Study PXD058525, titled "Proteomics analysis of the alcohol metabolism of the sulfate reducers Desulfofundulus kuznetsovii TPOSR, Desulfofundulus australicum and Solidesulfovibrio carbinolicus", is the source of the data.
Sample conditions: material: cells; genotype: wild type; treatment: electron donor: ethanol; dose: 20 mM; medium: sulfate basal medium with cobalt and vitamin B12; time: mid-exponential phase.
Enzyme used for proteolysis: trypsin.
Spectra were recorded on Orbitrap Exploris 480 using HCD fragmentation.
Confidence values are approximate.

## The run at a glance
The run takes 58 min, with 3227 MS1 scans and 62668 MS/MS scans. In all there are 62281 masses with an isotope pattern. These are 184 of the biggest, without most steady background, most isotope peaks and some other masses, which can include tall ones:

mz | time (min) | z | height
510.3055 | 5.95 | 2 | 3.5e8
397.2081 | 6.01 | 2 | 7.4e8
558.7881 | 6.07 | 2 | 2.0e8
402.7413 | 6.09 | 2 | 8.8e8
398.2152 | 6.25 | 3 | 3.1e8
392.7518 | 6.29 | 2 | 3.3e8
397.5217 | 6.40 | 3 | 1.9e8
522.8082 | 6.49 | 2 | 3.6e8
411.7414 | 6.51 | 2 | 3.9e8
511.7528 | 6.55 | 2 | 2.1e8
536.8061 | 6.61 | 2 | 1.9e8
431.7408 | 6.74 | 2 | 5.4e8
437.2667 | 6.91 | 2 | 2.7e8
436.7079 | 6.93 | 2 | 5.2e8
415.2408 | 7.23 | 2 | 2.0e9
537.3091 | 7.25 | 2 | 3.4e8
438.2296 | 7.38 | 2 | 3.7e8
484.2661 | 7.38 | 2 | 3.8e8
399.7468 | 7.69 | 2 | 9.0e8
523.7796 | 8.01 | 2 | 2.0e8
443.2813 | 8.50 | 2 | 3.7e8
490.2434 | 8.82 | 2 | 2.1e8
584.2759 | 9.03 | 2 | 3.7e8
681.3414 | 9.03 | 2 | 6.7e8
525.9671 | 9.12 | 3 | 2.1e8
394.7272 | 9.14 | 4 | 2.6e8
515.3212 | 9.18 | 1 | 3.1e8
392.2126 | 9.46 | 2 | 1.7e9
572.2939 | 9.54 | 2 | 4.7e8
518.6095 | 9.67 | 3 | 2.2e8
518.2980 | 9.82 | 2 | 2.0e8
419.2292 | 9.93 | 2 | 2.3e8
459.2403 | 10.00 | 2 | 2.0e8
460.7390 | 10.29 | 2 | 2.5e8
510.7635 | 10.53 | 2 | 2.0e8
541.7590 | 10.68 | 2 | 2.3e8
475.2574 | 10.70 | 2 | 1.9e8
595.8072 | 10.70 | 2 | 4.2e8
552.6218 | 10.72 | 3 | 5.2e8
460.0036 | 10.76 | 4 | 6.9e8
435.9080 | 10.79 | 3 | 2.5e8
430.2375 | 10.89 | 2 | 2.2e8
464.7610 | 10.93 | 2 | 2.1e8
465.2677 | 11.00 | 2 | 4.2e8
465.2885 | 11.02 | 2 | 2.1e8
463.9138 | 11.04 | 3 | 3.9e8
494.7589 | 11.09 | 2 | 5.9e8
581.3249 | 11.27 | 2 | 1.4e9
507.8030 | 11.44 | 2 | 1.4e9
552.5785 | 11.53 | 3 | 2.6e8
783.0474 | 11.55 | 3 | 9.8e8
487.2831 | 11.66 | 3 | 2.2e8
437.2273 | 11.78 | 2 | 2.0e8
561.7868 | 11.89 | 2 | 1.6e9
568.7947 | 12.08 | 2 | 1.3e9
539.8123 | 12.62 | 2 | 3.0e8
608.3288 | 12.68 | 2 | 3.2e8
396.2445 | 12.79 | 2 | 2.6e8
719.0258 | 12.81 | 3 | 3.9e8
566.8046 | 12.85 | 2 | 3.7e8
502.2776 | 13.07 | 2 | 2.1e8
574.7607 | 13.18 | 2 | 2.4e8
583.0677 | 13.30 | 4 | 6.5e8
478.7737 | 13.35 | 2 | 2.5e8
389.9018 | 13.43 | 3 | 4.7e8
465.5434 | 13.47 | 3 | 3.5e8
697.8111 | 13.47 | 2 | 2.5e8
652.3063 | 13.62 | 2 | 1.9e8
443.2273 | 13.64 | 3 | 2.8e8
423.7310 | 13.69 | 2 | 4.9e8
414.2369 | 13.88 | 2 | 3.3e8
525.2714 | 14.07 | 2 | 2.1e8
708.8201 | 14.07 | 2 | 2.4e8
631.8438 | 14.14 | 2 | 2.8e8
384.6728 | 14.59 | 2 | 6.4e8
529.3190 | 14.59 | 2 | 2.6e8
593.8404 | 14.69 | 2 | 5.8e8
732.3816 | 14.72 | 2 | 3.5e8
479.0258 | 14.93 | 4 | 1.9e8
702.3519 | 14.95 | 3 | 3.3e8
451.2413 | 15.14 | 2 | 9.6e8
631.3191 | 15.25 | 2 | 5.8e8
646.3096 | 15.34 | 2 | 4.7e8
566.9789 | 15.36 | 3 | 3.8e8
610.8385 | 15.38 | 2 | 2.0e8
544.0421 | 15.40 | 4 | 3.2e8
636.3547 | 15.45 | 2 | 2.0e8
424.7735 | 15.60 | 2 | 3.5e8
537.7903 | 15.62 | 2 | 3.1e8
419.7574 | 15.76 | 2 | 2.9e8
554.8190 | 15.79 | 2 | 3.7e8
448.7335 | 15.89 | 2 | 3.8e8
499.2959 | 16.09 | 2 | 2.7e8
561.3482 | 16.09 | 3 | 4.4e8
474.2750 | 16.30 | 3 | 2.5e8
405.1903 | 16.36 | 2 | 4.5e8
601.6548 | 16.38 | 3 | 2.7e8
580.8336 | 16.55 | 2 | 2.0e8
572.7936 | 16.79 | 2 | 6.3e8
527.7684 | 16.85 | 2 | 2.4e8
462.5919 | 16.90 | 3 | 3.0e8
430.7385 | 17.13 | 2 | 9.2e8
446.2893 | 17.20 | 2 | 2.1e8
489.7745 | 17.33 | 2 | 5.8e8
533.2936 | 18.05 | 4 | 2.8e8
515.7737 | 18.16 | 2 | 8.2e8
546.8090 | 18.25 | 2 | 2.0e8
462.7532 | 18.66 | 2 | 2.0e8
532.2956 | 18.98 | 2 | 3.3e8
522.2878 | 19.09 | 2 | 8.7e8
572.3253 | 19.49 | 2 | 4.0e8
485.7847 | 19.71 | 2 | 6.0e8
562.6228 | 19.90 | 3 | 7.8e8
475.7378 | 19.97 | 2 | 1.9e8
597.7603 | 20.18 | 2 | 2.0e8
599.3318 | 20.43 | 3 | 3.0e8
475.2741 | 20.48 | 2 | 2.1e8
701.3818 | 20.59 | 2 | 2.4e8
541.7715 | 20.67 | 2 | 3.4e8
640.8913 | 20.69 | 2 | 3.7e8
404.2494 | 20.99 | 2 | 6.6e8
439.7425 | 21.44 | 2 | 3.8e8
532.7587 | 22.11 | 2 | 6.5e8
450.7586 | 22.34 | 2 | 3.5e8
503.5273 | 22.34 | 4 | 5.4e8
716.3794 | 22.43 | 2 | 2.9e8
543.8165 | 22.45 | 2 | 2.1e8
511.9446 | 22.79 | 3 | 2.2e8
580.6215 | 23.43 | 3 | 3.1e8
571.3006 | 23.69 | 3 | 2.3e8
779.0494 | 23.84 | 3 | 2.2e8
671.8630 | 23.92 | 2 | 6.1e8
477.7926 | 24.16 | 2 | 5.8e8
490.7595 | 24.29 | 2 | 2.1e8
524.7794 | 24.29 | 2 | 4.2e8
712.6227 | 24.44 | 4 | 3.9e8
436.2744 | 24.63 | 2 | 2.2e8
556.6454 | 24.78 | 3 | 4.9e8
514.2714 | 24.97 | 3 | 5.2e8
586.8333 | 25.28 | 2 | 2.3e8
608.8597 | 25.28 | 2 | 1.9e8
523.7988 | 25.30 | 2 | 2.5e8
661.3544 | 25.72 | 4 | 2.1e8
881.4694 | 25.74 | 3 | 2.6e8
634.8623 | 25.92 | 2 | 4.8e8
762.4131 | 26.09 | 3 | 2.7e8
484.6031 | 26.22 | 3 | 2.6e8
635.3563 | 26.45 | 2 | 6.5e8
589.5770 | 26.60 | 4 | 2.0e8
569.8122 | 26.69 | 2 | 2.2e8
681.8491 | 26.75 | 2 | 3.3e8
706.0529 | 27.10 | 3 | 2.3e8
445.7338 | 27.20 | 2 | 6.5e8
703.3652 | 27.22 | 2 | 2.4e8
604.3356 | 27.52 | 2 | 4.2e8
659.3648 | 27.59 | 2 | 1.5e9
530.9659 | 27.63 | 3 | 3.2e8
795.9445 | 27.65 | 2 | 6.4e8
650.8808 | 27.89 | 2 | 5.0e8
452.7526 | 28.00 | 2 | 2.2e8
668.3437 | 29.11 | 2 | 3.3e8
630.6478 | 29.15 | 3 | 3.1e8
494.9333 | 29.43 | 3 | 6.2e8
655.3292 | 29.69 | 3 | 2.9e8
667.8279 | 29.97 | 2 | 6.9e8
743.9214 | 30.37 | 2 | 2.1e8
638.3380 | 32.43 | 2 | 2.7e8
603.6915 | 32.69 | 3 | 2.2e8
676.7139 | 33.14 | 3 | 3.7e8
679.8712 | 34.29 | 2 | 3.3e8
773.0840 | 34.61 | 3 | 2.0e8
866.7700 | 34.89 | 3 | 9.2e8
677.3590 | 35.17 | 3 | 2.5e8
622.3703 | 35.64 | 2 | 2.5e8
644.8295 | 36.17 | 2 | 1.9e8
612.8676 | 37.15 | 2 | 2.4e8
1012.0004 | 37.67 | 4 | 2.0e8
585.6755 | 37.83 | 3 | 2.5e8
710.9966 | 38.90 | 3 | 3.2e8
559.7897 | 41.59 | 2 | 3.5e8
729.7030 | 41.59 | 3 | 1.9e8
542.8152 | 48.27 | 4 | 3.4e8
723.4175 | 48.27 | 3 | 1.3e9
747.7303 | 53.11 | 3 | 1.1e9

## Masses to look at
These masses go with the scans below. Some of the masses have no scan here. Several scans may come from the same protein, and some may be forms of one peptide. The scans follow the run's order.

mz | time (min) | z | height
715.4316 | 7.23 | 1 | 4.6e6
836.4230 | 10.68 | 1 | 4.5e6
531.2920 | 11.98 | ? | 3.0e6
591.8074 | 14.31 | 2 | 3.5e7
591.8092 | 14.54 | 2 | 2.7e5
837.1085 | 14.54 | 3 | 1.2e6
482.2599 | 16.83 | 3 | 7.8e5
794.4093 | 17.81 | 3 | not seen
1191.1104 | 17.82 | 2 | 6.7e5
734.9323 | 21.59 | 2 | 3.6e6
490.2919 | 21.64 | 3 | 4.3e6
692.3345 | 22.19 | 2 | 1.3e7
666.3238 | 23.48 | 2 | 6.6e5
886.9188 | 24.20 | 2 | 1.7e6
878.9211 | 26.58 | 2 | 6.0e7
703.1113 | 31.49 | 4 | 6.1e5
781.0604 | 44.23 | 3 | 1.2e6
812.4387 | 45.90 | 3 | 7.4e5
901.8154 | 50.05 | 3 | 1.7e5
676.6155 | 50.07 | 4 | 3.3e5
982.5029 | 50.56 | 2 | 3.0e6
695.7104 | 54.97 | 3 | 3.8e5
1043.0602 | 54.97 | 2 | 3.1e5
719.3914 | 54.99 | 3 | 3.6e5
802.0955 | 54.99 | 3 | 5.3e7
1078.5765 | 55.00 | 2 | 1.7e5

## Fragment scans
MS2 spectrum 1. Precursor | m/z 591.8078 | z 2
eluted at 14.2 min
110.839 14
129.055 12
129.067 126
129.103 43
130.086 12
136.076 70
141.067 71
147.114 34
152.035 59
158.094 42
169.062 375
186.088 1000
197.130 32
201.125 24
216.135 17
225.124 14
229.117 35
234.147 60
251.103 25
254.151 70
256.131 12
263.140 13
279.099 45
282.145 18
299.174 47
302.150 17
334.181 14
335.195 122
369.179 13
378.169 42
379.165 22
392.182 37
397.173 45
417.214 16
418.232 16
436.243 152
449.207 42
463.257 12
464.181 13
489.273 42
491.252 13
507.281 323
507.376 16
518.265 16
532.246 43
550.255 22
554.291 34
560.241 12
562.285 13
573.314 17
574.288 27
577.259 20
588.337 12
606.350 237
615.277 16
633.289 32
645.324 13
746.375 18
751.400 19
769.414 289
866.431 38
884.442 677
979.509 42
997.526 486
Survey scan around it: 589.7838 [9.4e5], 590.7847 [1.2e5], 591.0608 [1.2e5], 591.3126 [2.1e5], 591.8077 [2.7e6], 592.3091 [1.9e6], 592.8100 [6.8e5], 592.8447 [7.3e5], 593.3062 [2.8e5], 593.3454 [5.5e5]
Fragment ions: 147.114 is y1+ +K; 234.147 is y2+ +S; 335.195 is y3+ +T; 436.243 is y4+ +T; 507.281 is y5+ +A; 606.350 is y6+ +V; 769.414 is y7+ +Y; 884.442 is y8+ +D; 997.526 is y9+ +I; 186.088 is b2+ +GQ; 299.174 is b3+ +I; 577.259 is b5+ +DY; 129.103 is y1-H2O+; 130.086 is y1-NH3+; 216.135 is y2-H2O+; 418.232 is y4-H2O+; 489.273 is y5-H2O+; 588.337 is y6-H2O+; 751.400 is y7-H2O+; 866.431 is y8-H2O+; 979.509 is y9-H2O+; 554.291 is y10-H2O++; 169.062 is b2-NH3+; 282.145 is b3-NH3+; 397.173 is b4-NH3+; 560.241 is b5-NH3+; 158.094 is a2+; 201.125 is int. ID-CO; 229.117 is int. ID; 251.103 is int. DY-CO; 263.140 is int. YV; 279.099 is int. DY; 378.169 is int. DYV; 392.182 is int. IDY; 449.207 is int. DYVA; 491.252 is int. IDYV; 136.076 is imm. Y
Ranking:
- GQIDYVATTSK [very strong, 99%]
From: Molybdopterin oxidoreductase (C3Y92_08225, A0A4P6HJE4, Solidesulfovibrio carbinolicus)

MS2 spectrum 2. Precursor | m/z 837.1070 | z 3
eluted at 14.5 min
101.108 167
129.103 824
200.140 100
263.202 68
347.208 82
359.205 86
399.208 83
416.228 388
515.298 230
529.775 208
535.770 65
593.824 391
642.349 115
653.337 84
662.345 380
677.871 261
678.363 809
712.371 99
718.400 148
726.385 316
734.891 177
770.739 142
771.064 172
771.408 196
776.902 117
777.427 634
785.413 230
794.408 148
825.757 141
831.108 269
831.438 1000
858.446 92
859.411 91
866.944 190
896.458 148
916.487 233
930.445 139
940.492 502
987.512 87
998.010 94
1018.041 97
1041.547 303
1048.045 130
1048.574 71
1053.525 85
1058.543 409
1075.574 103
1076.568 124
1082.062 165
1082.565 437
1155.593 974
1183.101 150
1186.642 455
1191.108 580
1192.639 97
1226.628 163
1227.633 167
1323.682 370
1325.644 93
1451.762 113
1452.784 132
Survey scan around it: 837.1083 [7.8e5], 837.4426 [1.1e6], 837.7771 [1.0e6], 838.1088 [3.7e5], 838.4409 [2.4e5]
Fragment ions: 359.205 is y3+ +PSR; 416.228 is y4+ +G; 515.298 is y5+ +V; 678.363 is y6+ +Y; 777.427 is y7+ +V; 940.492 is y8+ +Y; 1041.547 is y9+ +T; 1155.593 is y10+ +N; 1226.628 is y11+ +A; 1323.682 is y12+ +P; 662.345 is y12++; 1451.762 is y13+ +K; 726.385 is y13++; 896.458 is y17++; 1018.041 is y19++ +SR; 1053.525 is y20++ +A; 1082.062 is y21++ +G; 1191.108 is y23++ +AF; 794.408 is y23+++; 200.140 is b2+ +KA; 347.208 is b3+ +F; 718.400 is b7+; 1058.543 is b11+; 529.775 is b11++; 1186.642 is b12+ +K; 593.824 is b12++; 642.349 is b13++ +P; 677.871 is b14++ +A; 734.891 is b15++ +N; 785.413 is b16++ +T; 866.944 is b17++ +Y; 916.487 is b18++ +V; 998.010 is b19++ +Y; 399.208 is y4-NH3+; 653.337 is y12-H2O++; 776.902 is b16-NH3++; 858.446 is b17-NH3++; 101.108 is a1+; 831.108 is parent-H2O+++; 831.438 is parent-NH3+++; 1227.633 is y11+ M+1
Ranking:
- KAFGASRPAGDKPANTYVYVGPSR [very strong, 99%]
From: Molybdopterin oxidoreductase (C3Y92_08225, A0A4P6HJE4, Solidesulfovibrio carbinolicus)

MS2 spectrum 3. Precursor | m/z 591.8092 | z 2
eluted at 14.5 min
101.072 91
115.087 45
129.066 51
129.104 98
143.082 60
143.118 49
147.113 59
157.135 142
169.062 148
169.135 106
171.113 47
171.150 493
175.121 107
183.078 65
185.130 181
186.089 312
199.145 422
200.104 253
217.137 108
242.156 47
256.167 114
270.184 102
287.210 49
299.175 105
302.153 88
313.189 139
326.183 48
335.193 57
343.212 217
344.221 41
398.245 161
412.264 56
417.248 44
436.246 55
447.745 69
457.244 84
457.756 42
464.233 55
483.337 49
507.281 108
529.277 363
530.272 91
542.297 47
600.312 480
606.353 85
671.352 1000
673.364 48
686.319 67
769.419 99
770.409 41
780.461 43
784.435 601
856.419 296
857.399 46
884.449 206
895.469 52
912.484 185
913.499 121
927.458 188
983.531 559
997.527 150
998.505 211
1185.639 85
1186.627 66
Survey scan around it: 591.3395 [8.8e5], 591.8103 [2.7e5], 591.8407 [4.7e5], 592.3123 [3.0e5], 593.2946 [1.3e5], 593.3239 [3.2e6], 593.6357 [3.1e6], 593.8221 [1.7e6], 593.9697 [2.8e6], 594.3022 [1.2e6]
Same precursor as scan 1 and at about the same time. Recurring here: that scan's y1+, y3+, y4+, y5+, y6+, y7+, y8+ and y9+.
Fragment ions: 147.113 is y1+ +K; 335.193 is y3+ +TS; 436.246 is y4+ +T; 507.281 is y5+ +A; 606.353 is y6+ +V; 769.419 is y7+ +Y; 884.449 is y8+ +D; 997.527 is y9+ +I; 186.089 is b2+ +GQ; 299.175 is b3+ +I; 129.104 is y1-H2O+; 169.062 is b2-NH3+; 101.072 is imm. Q
Ranking:
- GQIDYVATTSK [strong, 90%]
From: Molybdopterin oxidoreductase (C3Y92_08225, A0A4P6HJE4, Solidesulfovibrio carbinolicus)
Probably co-isolated: VVAQLAAGEPAR, 2+, precursor 591.34. Ions: 175.121 is y1+; 199.145 is b2+; 270.184 is b3+; 343.212 is y3+; 398.245 is b4+; 529.277 is y5+; 600.312 is y6+; 671.352 is y7+; 784.435 is y8+; 983.531 is y10+

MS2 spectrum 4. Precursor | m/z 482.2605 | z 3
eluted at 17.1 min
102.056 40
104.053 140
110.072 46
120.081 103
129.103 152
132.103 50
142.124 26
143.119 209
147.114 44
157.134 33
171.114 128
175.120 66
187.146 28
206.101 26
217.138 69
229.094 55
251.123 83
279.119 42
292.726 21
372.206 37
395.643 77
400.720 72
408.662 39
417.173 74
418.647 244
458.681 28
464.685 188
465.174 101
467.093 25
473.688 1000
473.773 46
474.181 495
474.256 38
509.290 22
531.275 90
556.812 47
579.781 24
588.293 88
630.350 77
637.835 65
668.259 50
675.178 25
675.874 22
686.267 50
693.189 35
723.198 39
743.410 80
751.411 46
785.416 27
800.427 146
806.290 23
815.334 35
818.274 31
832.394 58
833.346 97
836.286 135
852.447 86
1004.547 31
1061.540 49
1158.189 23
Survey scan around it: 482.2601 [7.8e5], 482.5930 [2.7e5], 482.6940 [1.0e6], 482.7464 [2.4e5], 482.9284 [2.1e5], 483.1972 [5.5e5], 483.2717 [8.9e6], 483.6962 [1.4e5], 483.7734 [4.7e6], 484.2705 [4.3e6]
Fragment ions: 175.120 is y1+ +R; 743.410 is y6+; 372.206 is y6++; 800.427 is y7+ +G; 400.720 is y7++; 474.256 is y8++ +F; 1061.540 is y10+ +GG; 531.275 is y10++; 588.293 is y11++ +N; 637.835 is y12++ +V; 171.114 is b2+ +AV; 579.781 is y11-NH3++; 143.119 is a2+; 229.094 is int. NGG; 102.056 is imm. E; 120.081 is imm. F
Ranking:
- AVVNGGFGPEDVKR [very strong, 99%]
From: Molybdopterin oxidoreductase (C3Y92_08225, A0A4P6HJE4, Solidesulfovibrio carbinolicus)

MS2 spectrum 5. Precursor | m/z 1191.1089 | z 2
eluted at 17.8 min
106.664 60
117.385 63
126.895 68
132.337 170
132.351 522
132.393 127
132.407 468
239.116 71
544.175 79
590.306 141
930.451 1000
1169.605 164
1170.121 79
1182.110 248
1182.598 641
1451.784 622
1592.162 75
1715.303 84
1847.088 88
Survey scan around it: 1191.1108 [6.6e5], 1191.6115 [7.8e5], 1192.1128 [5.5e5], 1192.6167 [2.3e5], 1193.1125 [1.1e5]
Compared with scan 2, the neutral mass is about 128.10 Da lighter. The peaks in common include scan 2's y13+. Shifted by that mass: that scan's b7+ to 590.306 (b6+ here), b11+ to 930.451 (b10+ here).
Fragment ions: 1451.784 is y13+; 590.306 is b6+; 930.451 is b10+; 1182.110 is parent-H2O++; 1182.598 is parent-NH3++
Ranking:
- AFGASRPAGDKPANTYVYVGPSR [weak, 60%]
From: Molybdopterin oxidoreductase (C3Y92_08225, A0A4P6HJE4, Solidesulfovibrio carbinolicus), if the peptide is right

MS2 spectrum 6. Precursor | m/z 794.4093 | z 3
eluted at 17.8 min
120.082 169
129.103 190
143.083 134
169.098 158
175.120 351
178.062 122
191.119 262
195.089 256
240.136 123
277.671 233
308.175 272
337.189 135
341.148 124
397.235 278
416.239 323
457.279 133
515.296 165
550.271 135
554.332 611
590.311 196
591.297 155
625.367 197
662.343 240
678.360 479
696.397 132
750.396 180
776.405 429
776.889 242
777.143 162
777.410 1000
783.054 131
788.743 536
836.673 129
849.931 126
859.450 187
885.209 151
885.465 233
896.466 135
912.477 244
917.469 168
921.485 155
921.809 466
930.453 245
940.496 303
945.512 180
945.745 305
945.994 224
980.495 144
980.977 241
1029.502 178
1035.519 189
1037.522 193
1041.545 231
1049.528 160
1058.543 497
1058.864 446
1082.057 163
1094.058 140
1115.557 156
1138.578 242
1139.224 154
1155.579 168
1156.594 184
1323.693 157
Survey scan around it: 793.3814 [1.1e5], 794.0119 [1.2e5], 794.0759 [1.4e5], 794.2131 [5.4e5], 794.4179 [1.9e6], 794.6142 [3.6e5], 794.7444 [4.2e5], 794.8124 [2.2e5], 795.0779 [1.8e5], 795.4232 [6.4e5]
Relative to scan 2, this peptide measures about 128.09 Da lighter. The peaks in common include scan 2's y5+, y6+, y8+, y9+, y12+, y12++, y17++ and y21++. Shifted by that mass: that scan's b7+ to 590.311 (b6+ here), b11+ to 930.453 (b10+ here), b12+ to 1058.543 (b11+ here).
Fragment ions: 175.120 is y1+ +R; 515.296 is y5+; 678.360 is y6+ +Y; 940.496 is y8+ +YV; 1041.545 is y9+ +T; 1323.693 is y12+ +PAN; 662.343 is y12++; 896.466 is y17++; 1082.057 is y21++; 590.311 is b6+; 930.453 is b10+; 1058.543 is b11+ +K; 1138.578 is b12-NH3+; 191.119 is a2+; 788.743 is parent-NH3+++; 341.148 is int. PAGD; 120.082 is imm. F
Ranking:
- AFGASRPAGDKPANTYVYVGPSR [very strong, 99%]
From: Molybdopterin oxidoreductase (C3Y92_08225, A0A4P6HJE4, Solidesulfovibrio carbinolicus)

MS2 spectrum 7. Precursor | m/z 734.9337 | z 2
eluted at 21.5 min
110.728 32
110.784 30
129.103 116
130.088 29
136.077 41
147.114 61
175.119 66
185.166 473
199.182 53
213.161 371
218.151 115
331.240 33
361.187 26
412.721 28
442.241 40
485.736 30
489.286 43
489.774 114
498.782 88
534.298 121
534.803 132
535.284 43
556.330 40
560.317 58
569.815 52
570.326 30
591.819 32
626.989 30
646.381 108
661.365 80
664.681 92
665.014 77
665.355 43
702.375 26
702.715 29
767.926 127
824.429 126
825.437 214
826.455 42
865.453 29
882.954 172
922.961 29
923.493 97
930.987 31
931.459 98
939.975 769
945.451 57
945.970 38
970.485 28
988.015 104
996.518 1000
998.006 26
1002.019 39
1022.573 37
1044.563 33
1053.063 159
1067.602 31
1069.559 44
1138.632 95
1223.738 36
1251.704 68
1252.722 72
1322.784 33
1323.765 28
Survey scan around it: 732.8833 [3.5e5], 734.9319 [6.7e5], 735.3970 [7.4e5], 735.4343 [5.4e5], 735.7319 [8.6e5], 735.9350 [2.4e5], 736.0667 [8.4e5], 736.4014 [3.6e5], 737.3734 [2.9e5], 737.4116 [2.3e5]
Fragment ions: 147.114 is y1+ +K; 218.151 is y2+ +A; 331.240 is y3+ +I; 556.330 is b6+; 442.241 is b9++ +PET; 498.782 is b10++ +L; 1067.602 is b11+ +A; 534.298 is b11++; 1138.632 is b12+ +A; 569.815 is b12++; 1251.704 is b13+ +I; 129.103 is y1-H2O+; 130.088 is y1-NH3+; 865.453 is b9-H2O+; 489.774 is b10-H2O++; 534.803 is b11++ M+1
Ranking:
- RATGVAPETLAAIAK [strong, 90%]
From: Molybdopterin oxidoreductase (C3Y92_08225, A0A4P6HJE4, Solidesulfovibrio carbinolicus)

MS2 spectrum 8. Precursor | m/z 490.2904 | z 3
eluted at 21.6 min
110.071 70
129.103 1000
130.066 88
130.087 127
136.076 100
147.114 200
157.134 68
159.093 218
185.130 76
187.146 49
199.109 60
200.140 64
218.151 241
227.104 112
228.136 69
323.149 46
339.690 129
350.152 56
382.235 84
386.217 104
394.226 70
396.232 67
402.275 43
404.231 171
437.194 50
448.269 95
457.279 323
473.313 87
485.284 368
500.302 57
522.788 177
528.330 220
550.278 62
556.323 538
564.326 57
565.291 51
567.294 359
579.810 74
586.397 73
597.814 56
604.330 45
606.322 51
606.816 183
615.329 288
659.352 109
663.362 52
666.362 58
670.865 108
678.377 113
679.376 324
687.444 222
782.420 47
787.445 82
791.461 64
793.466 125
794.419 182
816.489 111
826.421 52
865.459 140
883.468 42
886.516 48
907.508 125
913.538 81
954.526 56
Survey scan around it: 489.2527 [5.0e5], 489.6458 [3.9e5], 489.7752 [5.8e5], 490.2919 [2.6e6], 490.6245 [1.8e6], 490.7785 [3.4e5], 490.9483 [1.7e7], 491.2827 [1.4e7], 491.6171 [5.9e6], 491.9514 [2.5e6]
Same neutral mass as scan 7, in a different charge state and at about the same time. Recurring here: scan 7's b6+, y1+ and y2+.
Fragment ions: 147.114 is y1+ +K; 218.151 is y2+ +A; 402.275 is y4+ +AI; 473.313 is y5+ +A; 586.397 is y6+ +L; 687.444 is y7+ +T; 816.489 is y8+ +E; 913.538 is y9+ +P; 457.279 is y9++; 386.217 is b4+; 485.284 is b5+ +V; 556.323 is b6+ +A; 782.420 is b8+ +PE; 883.468 is b9+ +T; 129.103 is y1-H2O+; 130.087 is y1-NH3+; 200.140 is y2-H2O+; 448.269 is y9-H2O++; 865.459 is b9-H2O+; 528.330 is a6+; 228.136 is int. GVA
Ranking:
- RATGVAPETLAAIAK [very strong, 99%]
From: Molybdopterin oxidoreductase (C3Y92_08225, A0A4P6HJE4, Solidesulfovibrio carbinolicus)
Probably co-isolated: LKANHNLLYWAK, 3+, precursor 490.95. Ions: 404.231 is y3+; 564.326 is b5+; 567.294 is y4+; 678.377 is b6+; 791.461 is b7+; 793.466 is y6+; 907.508 is y7+

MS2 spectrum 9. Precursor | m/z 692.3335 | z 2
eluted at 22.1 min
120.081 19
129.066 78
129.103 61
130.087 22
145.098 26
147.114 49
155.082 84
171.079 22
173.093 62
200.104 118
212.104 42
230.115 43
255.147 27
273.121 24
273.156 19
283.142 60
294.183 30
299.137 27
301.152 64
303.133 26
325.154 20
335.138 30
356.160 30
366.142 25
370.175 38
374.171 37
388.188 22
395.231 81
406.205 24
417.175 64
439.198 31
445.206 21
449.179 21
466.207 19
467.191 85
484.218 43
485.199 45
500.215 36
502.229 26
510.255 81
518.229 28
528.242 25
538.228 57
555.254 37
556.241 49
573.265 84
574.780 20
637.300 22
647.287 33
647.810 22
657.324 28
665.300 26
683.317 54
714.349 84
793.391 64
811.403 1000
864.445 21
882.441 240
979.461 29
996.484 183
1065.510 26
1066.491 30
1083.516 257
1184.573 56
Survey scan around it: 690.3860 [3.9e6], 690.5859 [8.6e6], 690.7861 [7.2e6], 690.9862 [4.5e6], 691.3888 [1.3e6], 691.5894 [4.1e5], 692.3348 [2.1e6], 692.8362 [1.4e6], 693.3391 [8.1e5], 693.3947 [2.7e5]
Fragment ions: 147.114 is y1+ +K; 294.183 is y2+ +F; 395.231 is y3+ +T; 510.255 is y4+ +D; 657.324 is y5+ +F; 714.349 is y6+ +G; 811.403 is y7+ +P; 406.205 is y7++; 882.441 is y8+ +A; 996.484 is y9+ +N; 1083.516 is y10+ +S; 1184.573 is y11+ +T; 129.066 is b2+ +AG; 200.104 is b3+ +A; 301.152 is b4+ +T; 388.188 is b5+ +S; 502.229 is b6+ +N; 573.265 is b7+ +A; 129.103 is y1-H2O+; 130.087 is y1-NH3+; 793.391 is y7-H2O+; 979.461 is y9-NH3+; 1065.510 is y10-H2O+; 1066.491 is y10-NH3+; 647.810 is y13-H2O++; 283.142 is b4-H2O+; 370.175 is b5-H2O+; 484.218 is b6-H2O+; 485.199 is b6-NH3+; 555.254 is b7-H2O+; 556.241 is b7-NH3+; 273.156 is a4+; 145.098 is int. AT-CO; 155.082 is int. PG; 173.093 is int. AT; 212.104 is int. GAT-H2O; 230.115 is int. GAT; 273.121 is int. SNA; 303.133 is int. TSN; 374.171 is int. ATSN; 518.229 is int. PGFDT; 665.300 is int. PGFDTF; 120.081 is imm. F
Ranking:
- AGATSNAPGFDTFK [very strong, 99%]
From: Molybdopterin oxidoreductase (C3Y92_08225, A0A4P6HJE4, Solidesulfovibrio carbinolicus)

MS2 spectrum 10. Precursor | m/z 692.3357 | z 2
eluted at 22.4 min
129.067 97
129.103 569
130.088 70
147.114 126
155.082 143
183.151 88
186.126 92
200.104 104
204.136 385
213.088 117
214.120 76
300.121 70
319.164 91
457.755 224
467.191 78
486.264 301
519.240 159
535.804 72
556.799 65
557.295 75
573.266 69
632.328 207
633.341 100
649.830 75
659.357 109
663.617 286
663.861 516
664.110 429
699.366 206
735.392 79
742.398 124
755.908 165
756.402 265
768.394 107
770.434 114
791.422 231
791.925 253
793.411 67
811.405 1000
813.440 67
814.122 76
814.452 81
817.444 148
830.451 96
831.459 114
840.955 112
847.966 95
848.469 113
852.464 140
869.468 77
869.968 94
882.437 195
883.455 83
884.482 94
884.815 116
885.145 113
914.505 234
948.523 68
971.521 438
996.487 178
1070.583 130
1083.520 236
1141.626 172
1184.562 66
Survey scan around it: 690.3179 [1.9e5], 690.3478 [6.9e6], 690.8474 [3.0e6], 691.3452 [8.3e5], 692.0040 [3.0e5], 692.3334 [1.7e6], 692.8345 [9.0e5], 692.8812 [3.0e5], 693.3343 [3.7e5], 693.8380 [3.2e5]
The same precursor as scan 9 and at about the same time. The peaks in common include scan 9's b3+, b7+, y1+, y7+, y8+, y9+, y10+ and y11+.
Fragment ions: 147.114 is y1+ +K; 811.405 is y7+; 882.437 is y8+ +A; 996.487 is y9+ +N; 1083.520 is y10+ +S; 1184.562 is y11+ +T; 129.067 is b2+ +AG; 200.104 is b3+ +A; 573.266 is b7+; 129.103 is y1-H2O+; 130.088 is y1-NH3+
Ranking:
- AGATSNAPGFDTFK [very strong, 99%]
From: Molybdopterin oxidoreductase (C3Y92_08225, A0A4P6HJE4, Solidesulfovibrio carbinolicus)

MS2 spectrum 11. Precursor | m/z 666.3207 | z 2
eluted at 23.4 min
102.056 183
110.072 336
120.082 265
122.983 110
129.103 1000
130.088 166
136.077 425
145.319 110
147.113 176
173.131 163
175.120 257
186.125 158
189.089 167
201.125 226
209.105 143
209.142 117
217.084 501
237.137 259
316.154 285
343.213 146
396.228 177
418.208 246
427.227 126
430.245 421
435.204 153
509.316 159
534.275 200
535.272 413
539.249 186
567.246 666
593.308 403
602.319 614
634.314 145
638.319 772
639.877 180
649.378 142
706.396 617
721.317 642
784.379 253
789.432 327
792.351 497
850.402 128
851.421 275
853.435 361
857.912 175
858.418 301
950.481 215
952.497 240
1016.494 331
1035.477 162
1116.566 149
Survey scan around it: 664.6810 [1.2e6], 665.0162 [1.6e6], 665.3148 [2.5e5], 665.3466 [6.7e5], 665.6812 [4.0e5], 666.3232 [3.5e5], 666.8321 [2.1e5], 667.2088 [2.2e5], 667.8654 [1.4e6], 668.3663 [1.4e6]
Fragment ions: 175.120 is y1+ +R; 343.213 is y3+ +PA; 430.245 is y4+ +S; 593.308 is y5+ +Y; 706.396 is y6+ +L; 853.435 is y7+ +M[Oxidation]; 427.227 is y7++; 1016.494 is y8+ +Y; 217.084 is b2+ +SE; 316.154 is b3+ +V; 789.432 is y7-CH4SO+; 418.208 is y7-H2O++; 952.497 is y8-CH4SO+; 189.089 is a2+; 102.056 is imm. E; 136.077 is imm. Y
Ranking:
- SEVYM[Oxidation]LYSPAR [very strong, 99%]
From: Molybdopterin oxidoreductase (C3Y92_08225, A0A4P6HJE4, Solidesulfovibrio carbinolicus)

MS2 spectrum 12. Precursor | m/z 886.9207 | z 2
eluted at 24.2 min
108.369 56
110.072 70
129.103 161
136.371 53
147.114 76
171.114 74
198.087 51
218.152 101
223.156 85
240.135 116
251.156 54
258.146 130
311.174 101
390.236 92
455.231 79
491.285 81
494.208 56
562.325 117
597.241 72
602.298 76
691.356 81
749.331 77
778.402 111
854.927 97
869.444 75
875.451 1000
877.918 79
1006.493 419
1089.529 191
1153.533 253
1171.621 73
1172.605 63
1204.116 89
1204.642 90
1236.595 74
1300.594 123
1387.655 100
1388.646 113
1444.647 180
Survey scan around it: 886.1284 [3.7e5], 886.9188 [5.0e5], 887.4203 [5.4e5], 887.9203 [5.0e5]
Fragment ions: 147.114 is y1+ +K; 218.152 is y2+ +A; 390.236 is y4+ +TA; 491.285 is y5+ +T; 562.325 is y6+ +A; 691.356 is y7+ +E; 778.402 is y8+ +S; 875.451 is y9+ +P; 1006.493 is y10+ +M; 1153.533 is y11+ +M[Oxidation]; 1300.594 is y12+ +F; 1387.655 is y13+ +S; 1444.647 is y14+ +G; 171.114 is b2+ +LG; 258.146 is b3+ +S; 129.103 is y1-H2O+; 1089.529 is y11-CH4SO+; 1236.595 is y12-CH4SO+; 240.135 is b3-H2O+; 311.174 is b4-H2O+; 455.231 is b6-H2O+; 602.298 is b7-H2O+; 749.331 is b8-H2O+; 877.918 is parent-H2O++
Ranking:
- LGSAGSFM[Oxidation]MPSEATTAAK [strong, 95%]
From: Molybdopterin oxidoreductase (C3Y92_08225, A0A4P6HJE4, Solidesulfovibrio carbinolicus)

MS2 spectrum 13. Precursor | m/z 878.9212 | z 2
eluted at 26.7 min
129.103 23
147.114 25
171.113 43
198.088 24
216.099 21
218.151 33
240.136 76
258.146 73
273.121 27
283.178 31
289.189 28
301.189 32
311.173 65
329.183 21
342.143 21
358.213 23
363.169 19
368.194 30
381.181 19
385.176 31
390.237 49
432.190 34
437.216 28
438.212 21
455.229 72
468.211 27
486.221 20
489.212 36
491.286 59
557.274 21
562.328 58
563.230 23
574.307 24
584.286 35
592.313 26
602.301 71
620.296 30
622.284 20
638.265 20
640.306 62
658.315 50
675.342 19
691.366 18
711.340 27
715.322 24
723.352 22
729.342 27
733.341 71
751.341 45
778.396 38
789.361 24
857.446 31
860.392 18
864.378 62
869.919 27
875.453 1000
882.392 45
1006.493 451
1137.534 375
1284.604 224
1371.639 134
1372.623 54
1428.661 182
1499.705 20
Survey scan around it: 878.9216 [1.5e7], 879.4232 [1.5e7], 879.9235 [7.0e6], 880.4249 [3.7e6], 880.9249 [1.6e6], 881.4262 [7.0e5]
Compared with scan 12, the neutral mass is about 16.00 Da lighter. The peaks in common include that scan's y2+, y4+, y5+, y6+, y7+, y8+, y9+ and y10+. Moved by the same mass: that scan's y11+ to 1137.534, y12+ to 1284.604, y13+ to 1371.639, y14+ to 1428.661.
Fragment ions: 147.114 is y1+ +K; 218.151 is y2+ +A; 289.189 is y3+ +A; 390.237 is y4+ +T; 491.286 is y5+ +T; 562.328 is y6+ +A; 691.366 is y7+ +E; 778.396 is y8+ +S; 875.453 is y9+ +P; 1006.493 is y10+ +M; 1137.534 is y11+ +M; 1284.604 is y12+ +F; 1371.639 is y13+ +S; 1428.661 is y14+ +G; 1499.705 is y15+ +A; 171.113 is b2+ +LG; 258.146 is b3+ +S; 329.183 is b4+ +A; 751.341 is b8+; 882.392 is b9+ +M; 129.103 is y1-H2O+; 857.446 is y9-H2O+; 240.136 is b3-H2O+; 311.173 is b4-H2O+; 368.194 is b5-H2O+; 455.229 is b6-H2O+; 602.301 is b7-H2O+; 733.341 is b8-H2O+; 864.378 is b9-H2O+; 301.189 is a4+; 723.352 is a8+; 869.919 is parent-H2O++; 198.088 is int. GSA-H2O; 216.099 is int. GSA; 273.121 is int. GSAG; 363.169 is int. AGSF; 385.176 is int. PSEA; 486.221 is int. PSEAT
Ranking:
- LGSAGSFMMPSEATTAAK [very strong, 99%]
From: Molybdopterin oxidoreductase (C3Y92_08225, A0A4P6HJE4, Solidesulfovibrio carbinolicus)

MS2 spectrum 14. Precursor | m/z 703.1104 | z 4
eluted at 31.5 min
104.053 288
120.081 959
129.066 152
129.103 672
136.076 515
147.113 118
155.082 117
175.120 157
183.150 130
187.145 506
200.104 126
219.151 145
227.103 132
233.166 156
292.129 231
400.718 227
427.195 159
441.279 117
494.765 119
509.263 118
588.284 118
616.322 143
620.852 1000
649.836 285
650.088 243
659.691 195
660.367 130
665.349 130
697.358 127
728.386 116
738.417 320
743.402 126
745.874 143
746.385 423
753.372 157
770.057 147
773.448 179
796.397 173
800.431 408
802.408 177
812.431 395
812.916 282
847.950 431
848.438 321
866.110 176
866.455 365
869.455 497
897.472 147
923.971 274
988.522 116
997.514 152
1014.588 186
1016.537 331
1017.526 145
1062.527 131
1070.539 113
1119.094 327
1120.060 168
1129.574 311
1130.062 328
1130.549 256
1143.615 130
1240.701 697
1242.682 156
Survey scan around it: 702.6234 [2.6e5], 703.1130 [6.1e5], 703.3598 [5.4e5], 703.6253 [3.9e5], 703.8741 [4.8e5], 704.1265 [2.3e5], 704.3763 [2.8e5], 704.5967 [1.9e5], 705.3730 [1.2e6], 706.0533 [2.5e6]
Against scan 4, this peptide measures about 1364.65 Da heavier. Recurring here: scan 4's y1+, y6+, y7+, y7++ and y11++.
Fragment ions: 175.120 is y1+ +R; 743.402 is y6+; 800.431 is y7+ +G; 400.718 is y7++; 588.284 is y11++; 1070.539 is y20++; 746.385 is y21+++ +P; 770.057 is y22+++ +A; 129.066 is b2+ +AG; 200.104 is b3+ +A; 120.081 is imm. F
Ranking:
- AGATSNAPGFDTFKAVVNGGFGPEDVKR [strong, 90%]
From: Molybdopterin oxidoreductase (C3Y92_08225, A0A4P6HJE4, Solidesulfovibrio carbinolicus)
Probably co-isolated: LKGAAPEAMFVAGYYPEGALIADQAKK, 4+, precursor 703.13. Ions: 147.113 is y1+; 660.367 is y6+; 738.417 is b8+; 869.455 is b9+; 1240.701 is y12+

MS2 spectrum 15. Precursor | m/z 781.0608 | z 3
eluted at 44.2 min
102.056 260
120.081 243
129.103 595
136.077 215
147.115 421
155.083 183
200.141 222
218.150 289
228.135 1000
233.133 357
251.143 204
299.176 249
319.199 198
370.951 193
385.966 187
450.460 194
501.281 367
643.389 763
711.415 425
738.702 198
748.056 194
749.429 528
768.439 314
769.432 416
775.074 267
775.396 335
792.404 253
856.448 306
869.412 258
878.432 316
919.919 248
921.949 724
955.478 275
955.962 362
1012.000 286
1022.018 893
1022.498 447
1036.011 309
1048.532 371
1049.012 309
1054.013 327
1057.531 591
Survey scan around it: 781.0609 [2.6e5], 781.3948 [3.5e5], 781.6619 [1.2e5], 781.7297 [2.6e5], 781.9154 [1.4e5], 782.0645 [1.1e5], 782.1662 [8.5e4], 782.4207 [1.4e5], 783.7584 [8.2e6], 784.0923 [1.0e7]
Fragment ions: 147.115 is y1+ +K; 218.150 is y2+ +A; 319.199 is y3+ +T; 792.404 is y15++; 878.432 is y17++ +GD; 921.949 is y18++ +S; 1022.018 is y20++ +SI; 1057.531 is y21++ +A; 228.135 is b3+ +GAV; 299.176 is b4+ +A; 129.103 is y1-H2O+; 869.412 is y17-H2O++; 1048.532 is y21-H2O++; 1049.012 is y21-NH3++; 200.141 is a3+; 775.074 is parent-H2O+++; 775.396 is parent-NH3+++
Ranking:
- GAVASISGDNTGTINEVLTALTAK with a calcium ion in place of two protons (+37.947 Da); the site is not settled [weak, 40%]
From: Molybdopterin oxidoreductase (C3Y92_08225, A0A4P6HJE4, Solidesulfovibrio carbinolicus), if the peptide is right

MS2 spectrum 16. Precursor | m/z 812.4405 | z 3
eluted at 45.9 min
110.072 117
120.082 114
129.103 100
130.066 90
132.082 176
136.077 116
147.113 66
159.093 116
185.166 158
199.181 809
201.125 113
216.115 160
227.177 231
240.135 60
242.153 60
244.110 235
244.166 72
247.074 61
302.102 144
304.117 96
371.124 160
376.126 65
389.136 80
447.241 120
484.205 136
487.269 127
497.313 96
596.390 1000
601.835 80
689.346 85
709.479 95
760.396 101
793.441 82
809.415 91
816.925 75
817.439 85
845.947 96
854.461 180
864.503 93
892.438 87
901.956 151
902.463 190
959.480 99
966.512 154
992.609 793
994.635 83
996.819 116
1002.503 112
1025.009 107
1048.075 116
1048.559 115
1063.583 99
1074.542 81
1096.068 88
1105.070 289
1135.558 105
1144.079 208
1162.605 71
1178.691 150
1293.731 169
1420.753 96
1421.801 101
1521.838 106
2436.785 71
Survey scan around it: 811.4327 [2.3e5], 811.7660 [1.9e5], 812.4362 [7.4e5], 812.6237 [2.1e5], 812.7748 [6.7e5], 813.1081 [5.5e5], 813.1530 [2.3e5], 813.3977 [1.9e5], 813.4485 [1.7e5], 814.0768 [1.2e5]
Fragment ions: 147.113 is y1+ +K; 244.166 is y2+ +P; 596.390 is y5+ +PRV; 709.479 is y6+ +I; 992.609 is y8+ +PW; 1178.691 is y9+ +W; 1521.838 is y12+ +TQN; 854.461 is y13++ +W; 1105.070 is y18++; 227.177 is b2+ +LI; 129.103 is y1-H2O+; 845.947 is y13-NH3++; 1096.068 is y18-H2O++; 199.181 is a2+; 201.125 is int. SI; 302.102 is int. DDA; 159.093 is imm. W
Ranking:
- LIDDASIWTQNWPWIPRVPK [strong, 90%]
From: Molybdopterin oxidoreductase (C3Y92_08225, A0A4P6HJE4, Solidesulfovibrio carbinolicus)

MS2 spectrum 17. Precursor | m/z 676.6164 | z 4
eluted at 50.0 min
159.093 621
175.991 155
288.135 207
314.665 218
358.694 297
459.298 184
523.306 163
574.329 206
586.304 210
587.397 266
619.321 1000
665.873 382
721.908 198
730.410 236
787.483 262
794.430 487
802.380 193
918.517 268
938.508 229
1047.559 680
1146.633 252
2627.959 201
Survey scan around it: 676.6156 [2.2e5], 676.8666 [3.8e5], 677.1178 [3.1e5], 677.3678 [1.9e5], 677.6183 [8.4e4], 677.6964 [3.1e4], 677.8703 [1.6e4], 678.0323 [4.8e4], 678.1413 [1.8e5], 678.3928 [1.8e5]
Fragment ions: 459.298 is y5+; 587.397 is y6+ +K; 787.483 is y8+ +AE; 918.517 is y9+ +M; 1047.559 is y10+ +E; 1146.633 is y11+ +V; 665.873 is y13++ +AL; 794.430 is y15++ +EQ; 619.321 is b6+; 358.694 is b7++ +P; 288.135 is int. TW; 159.093 is imm. W
Ranking:
- NGKTFAPITWEQALVEMAEKLGAAK [strong, 90%]
From: Molybdopterin oxidoreductase (C3Y92_08225, A0A4P6HJE4, Solidesulfovibrio carbinolicus)

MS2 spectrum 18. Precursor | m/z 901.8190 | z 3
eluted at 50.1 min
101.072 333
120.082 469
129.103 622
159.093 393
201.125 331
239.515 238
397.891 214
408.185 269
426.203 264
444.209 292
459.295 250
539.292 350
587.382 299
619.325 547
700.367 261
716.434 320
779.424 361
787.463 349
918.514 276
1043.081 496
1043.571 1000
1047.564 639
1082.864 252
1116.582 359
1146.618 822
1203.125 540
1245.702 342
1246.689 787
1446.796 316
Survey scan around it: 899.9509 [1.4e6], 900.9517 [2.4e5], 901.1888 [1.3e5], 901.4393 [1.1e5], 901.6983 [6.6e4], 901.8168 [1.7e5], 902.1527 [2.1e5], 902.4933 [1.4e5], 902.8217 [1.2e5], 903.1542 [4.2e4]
Same neutral mass as scan 17, at another charge and at about the same time. Shared peaks include scan 17's b6+, y5+, y9+, y10+ and y11+.
Fragment ions: 459.295 is y5+; 587.382 is y6+ +K; 716.434 is y7+ +E; 787.463 is y8+ +A; 918.514 is y9+ +M; 1047.564 is y10+ +E; 1146.618 is y11+ +V; 1043.081 is y19++; 619.325 is b6+; 1116.582 is b10+; 779.424 is b14++; 129.103 is y1-H2O+; 201.125 is y2-NH3+; 101.072 is imm. Q; 120.082 is imm. F; 159.093 is imm. W
Ranking:
- NGKTFAPITWEQALVEMAEKLGAAK [strong, 90%]
From: Molybdopterin oxidoreductase (C3Y92_08225, A0A4P6HJE4, Solidesulfovibrio carbinolicus)

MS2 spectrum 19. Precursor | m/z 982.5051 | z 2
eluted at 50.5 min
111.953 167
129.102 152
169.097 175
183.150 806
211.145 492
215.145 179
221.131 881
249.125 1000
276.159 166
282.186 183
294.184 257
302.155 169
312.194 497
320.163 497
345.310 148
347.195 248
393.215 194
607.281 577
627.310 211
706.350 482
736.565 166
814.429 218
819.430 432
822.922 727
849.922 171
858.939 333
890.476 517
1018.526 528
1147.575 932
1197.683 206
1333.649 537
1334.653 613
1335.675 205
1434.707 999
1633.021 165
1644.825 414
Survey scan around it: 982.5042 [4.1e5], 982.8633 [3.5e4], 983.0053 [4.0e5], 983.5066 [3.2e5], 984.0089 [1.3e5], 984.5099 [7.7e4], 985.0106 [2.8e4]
Fragment ions: 276.159 is y2+ +EK; 347.195 is y3+ +A; 607.281 is y5+ +EM; 706.350 is y6+ +V; 819.430 is y7+ +L; 890.476 is y8+ +A; 1018.526 is y9+ +Q; 1147.575 is y10+ +E; 1333.649 is y11+ +W; 1434.707 is y12+ +T; 1644.825 is y14+ +PI; 822.922 is y14++; 249.125 is b2+ +TF; 320.163 is b3+ +A; 129.102 is y1-H2O+; 849.922 is y15-NH3++; 302.155 is b3-H2O+; 221.131 is a2+; 169.097 is int. AP; 183.150 is int. PI-CO; 211.145 is int. PI; 294.184 is int. PIT-H2O; 312.194 is int. PIT; 1334.653 is y11+ M+1
Ranking:
- TFAPITWEQALVEMAEK [very strong, 99%]
From: Molybdopterin oxidoreductase (C3Y92_08225, A0A4P6HJE4, Solidesulfovibrio carbinolicus)

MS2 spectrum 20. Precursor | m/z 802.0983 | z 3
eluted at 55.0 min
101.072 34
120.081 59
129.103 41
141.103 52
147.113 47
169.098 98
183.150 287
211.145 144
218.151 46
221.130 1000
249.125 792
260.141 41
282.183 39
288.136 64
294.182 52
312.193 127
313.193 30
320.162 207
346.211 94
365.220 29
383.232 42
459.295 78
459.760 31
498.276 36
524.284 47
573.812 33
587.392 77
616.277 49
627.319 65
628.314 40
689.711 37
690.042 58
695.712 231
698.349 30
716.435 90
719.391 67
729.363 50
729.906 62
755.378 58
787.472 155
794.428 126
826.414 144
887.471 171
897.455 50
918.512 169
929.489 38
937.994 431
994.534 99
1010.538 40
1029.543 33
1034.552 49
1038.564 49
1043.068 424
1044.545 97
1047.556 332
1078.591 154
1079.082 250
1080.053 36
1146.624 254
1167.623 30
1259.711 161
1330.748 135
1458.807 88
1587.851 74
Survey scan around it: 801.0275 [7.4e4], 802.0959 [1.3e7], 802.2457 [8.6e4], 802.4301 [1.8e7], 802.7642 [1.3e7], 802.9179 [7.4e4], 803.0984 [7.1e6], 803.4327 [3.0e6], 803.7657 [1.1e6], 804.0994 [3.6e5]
Against scan 18, this peptide measures about 299.16 Da lighter. The peaks in common include that scan's y5+, y6+, y7+, y8+, y9+, y10+, y11+ and y19++. Shifted by that mass: that scan's b6+ to 320.162 (b3+ here).
Fragment ions: 147.113 is y1+ +K; 218.151 is y2+ +A; 346.211 is y4+ +GA; 459.295 is y5+ +L; 587.392 is y6+ +K; 716.435 is y7+ +E; 787.472 is y8+ +A; 918.512 is y9+ +M; 459.760 is y9++; 1047.556 is y10+ +E; 524.284 is y10++; 1146.624 is y11+ +V; 573.812 is y11++; 1259.711 is y12+ +L; 1330.748 is y13+ +A; 1458.807 is y14+ +Q; 729.906 is y14++; 1587.851 is y15+ +E; 794.428 is y15++; 887.471 is y16++ +W; 937.994 is y17++ +T; 994.534 is y18++ +I; 1043.068 is y19++ +P; 695.712 is y19+++; 1078.591 is y20++ +A; 719.391 is y20+++; 249.125 is b2+ +TF; 320.162 is b3+ +A; 129.103 is y1-H2O+; 1029.543 is y10-H2O+; 1034.552 is y19-NH3++; 221.130 is a2+; 141.103 is int. AP-CO; 169.098 is int. AP; 183.150 is int. PI-CO; 211.145 is int. PI; 260.141 is int. TW-CO; 282.183 is int. API; 288.136 is int. TW; 294.182 is int. PIT-H2O; 312.193 is int. PIT; 383.232 is int. APIT; 498.276 is int. PITW; 627.319 is int. PITWE; 755.378 is int. PITWEQ; 101.072 is imm. Q; 120.081 is imm. F
Ranking:
- TFAPITWEQALVEMAEKLGAAK [very strong, 99%]
From: Molybdopterin oxidoreductase (C3Y92_08225, A0A4P6HJE4, Solidesulfovibrio carbinolicus)

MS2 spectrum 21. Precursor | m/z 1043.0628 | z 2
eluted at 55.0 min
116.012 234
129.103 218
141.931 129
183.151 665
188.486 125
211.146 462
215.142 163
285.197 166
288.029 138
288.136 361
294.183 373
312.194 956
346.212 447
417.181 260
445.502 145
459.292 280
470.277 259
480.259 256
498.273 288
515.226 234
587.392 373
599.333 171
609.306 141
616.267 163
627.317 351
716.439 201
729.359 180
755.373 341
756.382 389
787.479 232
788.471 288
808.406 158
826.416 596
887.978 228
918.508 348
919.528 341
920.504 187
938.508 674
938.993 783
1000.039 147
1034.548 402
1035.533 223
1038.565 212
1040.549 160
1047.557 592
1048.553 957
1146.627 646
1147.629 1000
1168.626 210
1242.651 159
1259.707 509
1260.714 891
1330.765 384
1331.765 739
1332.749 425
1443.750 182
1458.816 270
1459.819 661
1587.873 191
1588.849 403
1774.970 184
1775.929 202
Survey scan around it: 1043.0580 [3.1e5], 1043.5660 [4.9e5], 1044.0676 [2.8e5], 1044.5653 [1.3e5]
Compared with scan 20, the neutral mass is about 319.16 Da lighter. The two peak together, so the shorter may have broken off the longer in the ion source. The peaks in common include that scan's y8+, y9+, y10+, y11+, y12+, y13+, y14+ and y15+.
Fragment ions: 346.212 is y4+; 459.292 is y5+ +L; 587.392 is y6+ +K; 716.439 is y7+ +E; 787.479 is y8+ +A; 918.508 is y9+ +M; 1047.557 is y10+ +E; 1146.627 is y11+ +V; 1259.707 is y12+ +L; 1330.765 is y13+ +A; 1458.816 is y14+ +Q; 1587.873 is y15+ +E; 211.146 is b2+ +PI; 312.194 is b3+ +T; 498.273 is b4+ +W; 627.317 is b5+ +E; 755.373 is b6+ +Q; 826.416 is b7+ +A; 1038.565 is b9+ +LV; 129.103 is y1-H2O+; 294.183 is b3-H2O+; 480.259 is b4-H2O+; 609.306 is b5-H2O+; 808.406 is b7-H2O+; 183.151 is a2+; 470.277 is a4+; 1034.548 is parent-NH3++; 215.142 is int. IT; 288.136 is int. TW; 417.181 is int. TWE; 515.226 is int. WEQA
Ranking:
- PITWEQALVEMAEKLGAAK [very strong, 99%]
From: Molybdopterin oxidoreductase (C3Y92_08225, A0A4P6HJE4, Solidesulfovibrio carbinolicus)

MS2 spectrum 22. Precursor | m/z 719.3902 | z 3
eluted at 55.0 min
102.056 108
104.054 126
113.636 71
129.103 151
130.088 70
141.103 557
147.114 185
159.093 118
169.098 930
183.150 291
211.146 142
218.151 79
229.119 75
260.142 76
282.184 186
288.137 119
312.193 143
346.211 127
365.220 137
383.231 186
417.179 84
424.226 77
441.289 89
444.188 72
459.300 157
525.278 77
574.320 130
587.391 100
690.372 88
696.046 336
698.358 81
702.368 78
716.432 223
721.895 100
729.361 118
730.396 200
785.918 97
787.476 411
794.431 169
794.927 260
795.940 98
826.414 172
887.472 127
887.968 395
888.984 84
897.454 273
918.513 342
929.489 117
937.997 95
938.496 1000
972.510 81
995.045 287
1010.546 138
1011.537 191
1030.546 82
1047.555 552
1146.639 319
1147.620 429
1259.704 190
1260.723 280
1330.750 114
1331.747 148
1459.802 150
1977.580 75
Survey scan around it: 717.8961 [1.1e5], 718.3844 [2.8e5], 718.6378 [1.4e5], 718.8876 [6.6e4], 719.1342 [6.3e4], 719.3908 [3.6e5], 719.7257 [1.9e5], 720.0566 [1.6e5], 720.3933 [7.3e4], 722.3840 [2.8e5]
Relative to scan 21, this peptide measures about 71.04 Da heavier. The two peak together, so the shorter may have broken off the longer in the ion source. The peaks in common include scan 21's y6+, y7+, y8+, y9+, y10+, y11+, y12+ and y13+. Moved by the same mass: scan 21's b2+ to 282.184 (b3+ here), b3+ to 383.231 (b4+ here), b5+ to 698.358 (b6+ here), b6+ to 826.414 (b7+ here), b7+ to 897.454 (b8+ here).
Fragment ions: 147.114 is y1+ +K; 218.151 is y2+ +A; 346.211 is y4+ +GA; 459.300 is y5+ +L; 587.391 is y6+ +K; 716.432 is y7+ +E; 787.476 is y8+ +A; 918.513 is y9+ +M; 1047.555 is y10+ +E; 1146.639 is y11+ +V; 1259.704 is y12+ +L; 1330.750 is y13+ +A; 794.431 is y15++ +EQ; 887.472 is y16++ +W; 937.997 is y17++ +T; 169.098 is b2+ +AP; 282.184 is b3+ +I; 383.231 is b4+ +T; 698.358 is b6+ +WE; 826.414 is b7+ +Q; 897.454 is b8+ +A; 1010.546 is b9+ +L; 129.103 is y1-H2O+; 130.088 is y1-NH3+; 1030.546 is y10-NH3+; 785.918 is y15-NH3++; 929.489 is y17-NH3++; 365.220 is b4-H2O+; 141.103 is a2+; 183.150 is int. PI-CO; 211.146 is int. PI; 229.119 is int. VE; 260.142 is int. TW-CO; 288.137 is int. TW; 312.193 is int. PIT; 417.179 is int. TWE; 444.188 is int. WEQ; 102.056 is imm. E; 104.054 is imm. M; 159.093 is imm. W; 794.927 is y15++ M+1; 1331.747 is y13+ M+1
Ranking:
- APITWEQALVEMAEKLGAAK [very strong, 99%]
From: Molybdopterin oxidoreductase (C3Y92_08225, A0A4P6HJE4, Solidesulfovibrio carbinolicus)

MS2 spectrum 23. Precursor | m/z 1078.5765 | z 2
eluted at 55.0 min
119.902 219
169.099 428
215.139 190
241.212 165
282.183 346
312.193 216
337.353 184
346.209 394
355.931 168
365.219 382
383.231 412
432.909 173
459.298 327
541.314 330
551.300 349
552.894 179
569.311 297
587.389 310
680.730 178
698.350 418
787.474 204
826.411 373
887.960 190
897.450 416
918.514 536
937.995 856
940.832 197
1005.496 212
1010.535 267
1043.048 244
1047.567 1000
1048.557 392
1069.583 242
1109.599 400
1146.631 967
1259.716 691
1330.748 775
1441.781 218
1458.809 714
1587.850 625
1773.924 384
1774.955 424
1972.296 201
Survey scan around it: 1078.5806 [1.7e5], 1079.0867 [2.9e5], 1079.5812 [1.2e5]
The same neutral mass as scan 22, in a different charge state and at about the same time. The peaks in common include scan 22's y6+, y8+, y9+, y10+, y11+, y12+, y13+ and y17++.
Fragment ions: 346.209 is y4+; 459.298 is y5+ +L; 587.389 is y6+ +K; 787.474 is y8+ +AE; 918.514 is y9+ +M; 1047.567 is y10+ +E; 1146.631 is y11+ +V; 1259.716 is y12+ +L; 1330.748 is y13+ +A; 1458.809 is y14+ +Q; 1587.850 is y15+ +E; 1773.924 is y16+ +W; 937.995 is y17++ +T; 1043.048 is y19++ +PI; 169.099 is b2+ +AP; 282.183 is b3+ +I; 383.231 is b4+ +T; 569.311 is b5+ +W; 698.350 is b6+ +E; 826.411 is b7+ +Q; 897.450 is b8+ +A; 1010.535 is b9+ +L; 1109.599 is b10+ +V; 1441.781 is y14-NH3+; 365.219 is b4-H2O+; 551.300 is b5-H2O+; 541.314 is a5+; 1069.583 is parent-H2O++; 215.139 is int. IT; 312.193 is int. PIT
Ranking:
- APITWEQALVEMAEKLGAAK [very strong, 99%]
From: Molybdopterin oxidoreductase (C3Y92_08225, A0A4P6HJE4, Solidesulfovibrio carbinolicus)

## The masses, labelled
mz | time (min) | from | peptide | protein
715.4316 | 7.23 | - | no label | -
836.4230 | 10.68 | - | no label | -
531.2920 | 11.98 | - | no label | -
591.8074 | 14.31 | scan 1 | GQIDYVATTSK | Molybdopterin oxidoreductase (A0A4P6HJE4)
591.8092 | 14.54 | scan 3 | GQIDYVATTSK | Molybdopterin oxidoreductase (A0A4P6HJE4)
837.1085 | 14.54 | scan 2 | KAFGASRPAGDKPANTYVYVGPSR | Molybdopterin oxidoreductase (A0A4P6HJE4)
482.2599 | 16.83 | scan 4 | AVVNGGFGPEDVKR | Molybdopterin oxidoreductase (A0A4P6HJE4)
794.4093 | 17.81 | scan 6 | AFGASRPAGDKPANTYVYVGPSR | Molybdopterin oxidoreductase (A0A4P6HJE4)
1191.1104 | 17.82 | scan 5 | AFGASRPAGDKPANTYVYVGPSR (uncertain) | Molybdopterin oxidoreductase (A0A4P6HJE4), if the peptide is right
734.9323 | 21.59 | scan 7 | RATGVAPETLAAIAK | Molybdopterin oxidoreductase (A0A4P6HJE4)
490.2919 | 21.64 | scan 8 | RATGVAPETLAAIAK | Molybdopterin oxidoreductase (A0A4P6HJE4)
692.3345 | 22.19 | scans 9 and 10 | AGATSNAPGFDTFK | Molybdopterin oxidoreductase (A0A4P6HJE4)
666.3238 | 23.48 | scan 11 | SEVYM[Oxidation]LYSPAR | Molybdopterin oxidoreductase (A0A4P6HJE4)
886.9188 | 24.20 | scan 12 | LGSAGSFM[Oxidation]MPSEATTAAK | Molybdopterin oxidoreductase (A0A4P6HJE4)
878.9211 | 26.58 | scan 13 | LGSAGSFMMPSEATTAAK | Molybdopterin oxidoreductase (A0A4P6HJE4)
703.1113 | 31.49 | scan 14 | AGATSNAPGFDTFKAVVNGGFGPEDVKR | Molybdopterin oxidoreductase (A0A4P6HJE4)
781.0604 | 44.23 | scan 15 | GAVASISGDNTGTINEVLTALTAK, carrying a calcium ion in place of two protons (+37.947 Da) at an undetermined site (only a guess) | Molybdopterin oxidoreductase (A0A4P6HJE4), if the peptide is right
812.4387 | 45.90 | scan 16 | LIDDASIWTQNWPWIPRVPK | Molybdopterin oxidoreductase (A0A4P6HJE4)
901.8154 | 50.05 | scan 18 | NGKTFAPITWEQALVEMAEKLGAAK | Molybdopterin oxidoreductase (A0A4P6HJE4)
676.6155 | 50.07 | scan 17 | NGKTFAPITWEQALVEMAEKLGAAK | Molybdopterin oxidoreductase (A0A4P6HJE4)
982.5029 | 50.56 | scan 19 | TFAPITWEQALVEMAEK | Molybdopterin oxidoreductase (A0A4P6HJE4)
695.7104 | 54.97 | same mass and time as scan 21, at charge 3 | PITWEQALVEMAEKLGAAK | Molybdopterin oxidoreductase (A0A4P6HJE4)
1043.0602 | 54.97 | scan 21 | PITWEQALVEMAEKLGAAK | Molybdopterin oxidoreductase (A0A4P6HJE4)
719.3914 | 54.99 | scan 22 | APITWEQALVEMAEKLGAAK | Molybdopterin oxidoreductase (A0A4P6HJE4)
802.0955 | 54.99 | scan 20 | TFAPITWEQALVEMAEKLGAAK | Molybdopterin oxidoreductase (A0A4P6HJE4)
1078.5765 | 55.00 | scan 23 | APITWEQALVEMAEKLGAAK | Molybdopterin oxidoreductase (A0A4P6HJE4)

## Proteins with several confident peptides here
- Scans 1, 2, 3, 4, 6, 7, 8, 9, 10, 11, 12, 13, 14, 16, 17, 18, 19, 20, 21, 22 and 23: 15 peptides of Molybdopterin oxidoreductase (C3Y92_08225, A0A4P6HJE4, Solidesulfovibrio carbinolicus). These scans cover residues 28-58, 97-107, 115-139, 164-181, 221-244 and 276-317 of its 716 residues. Scans 5 and 15 may belong here too.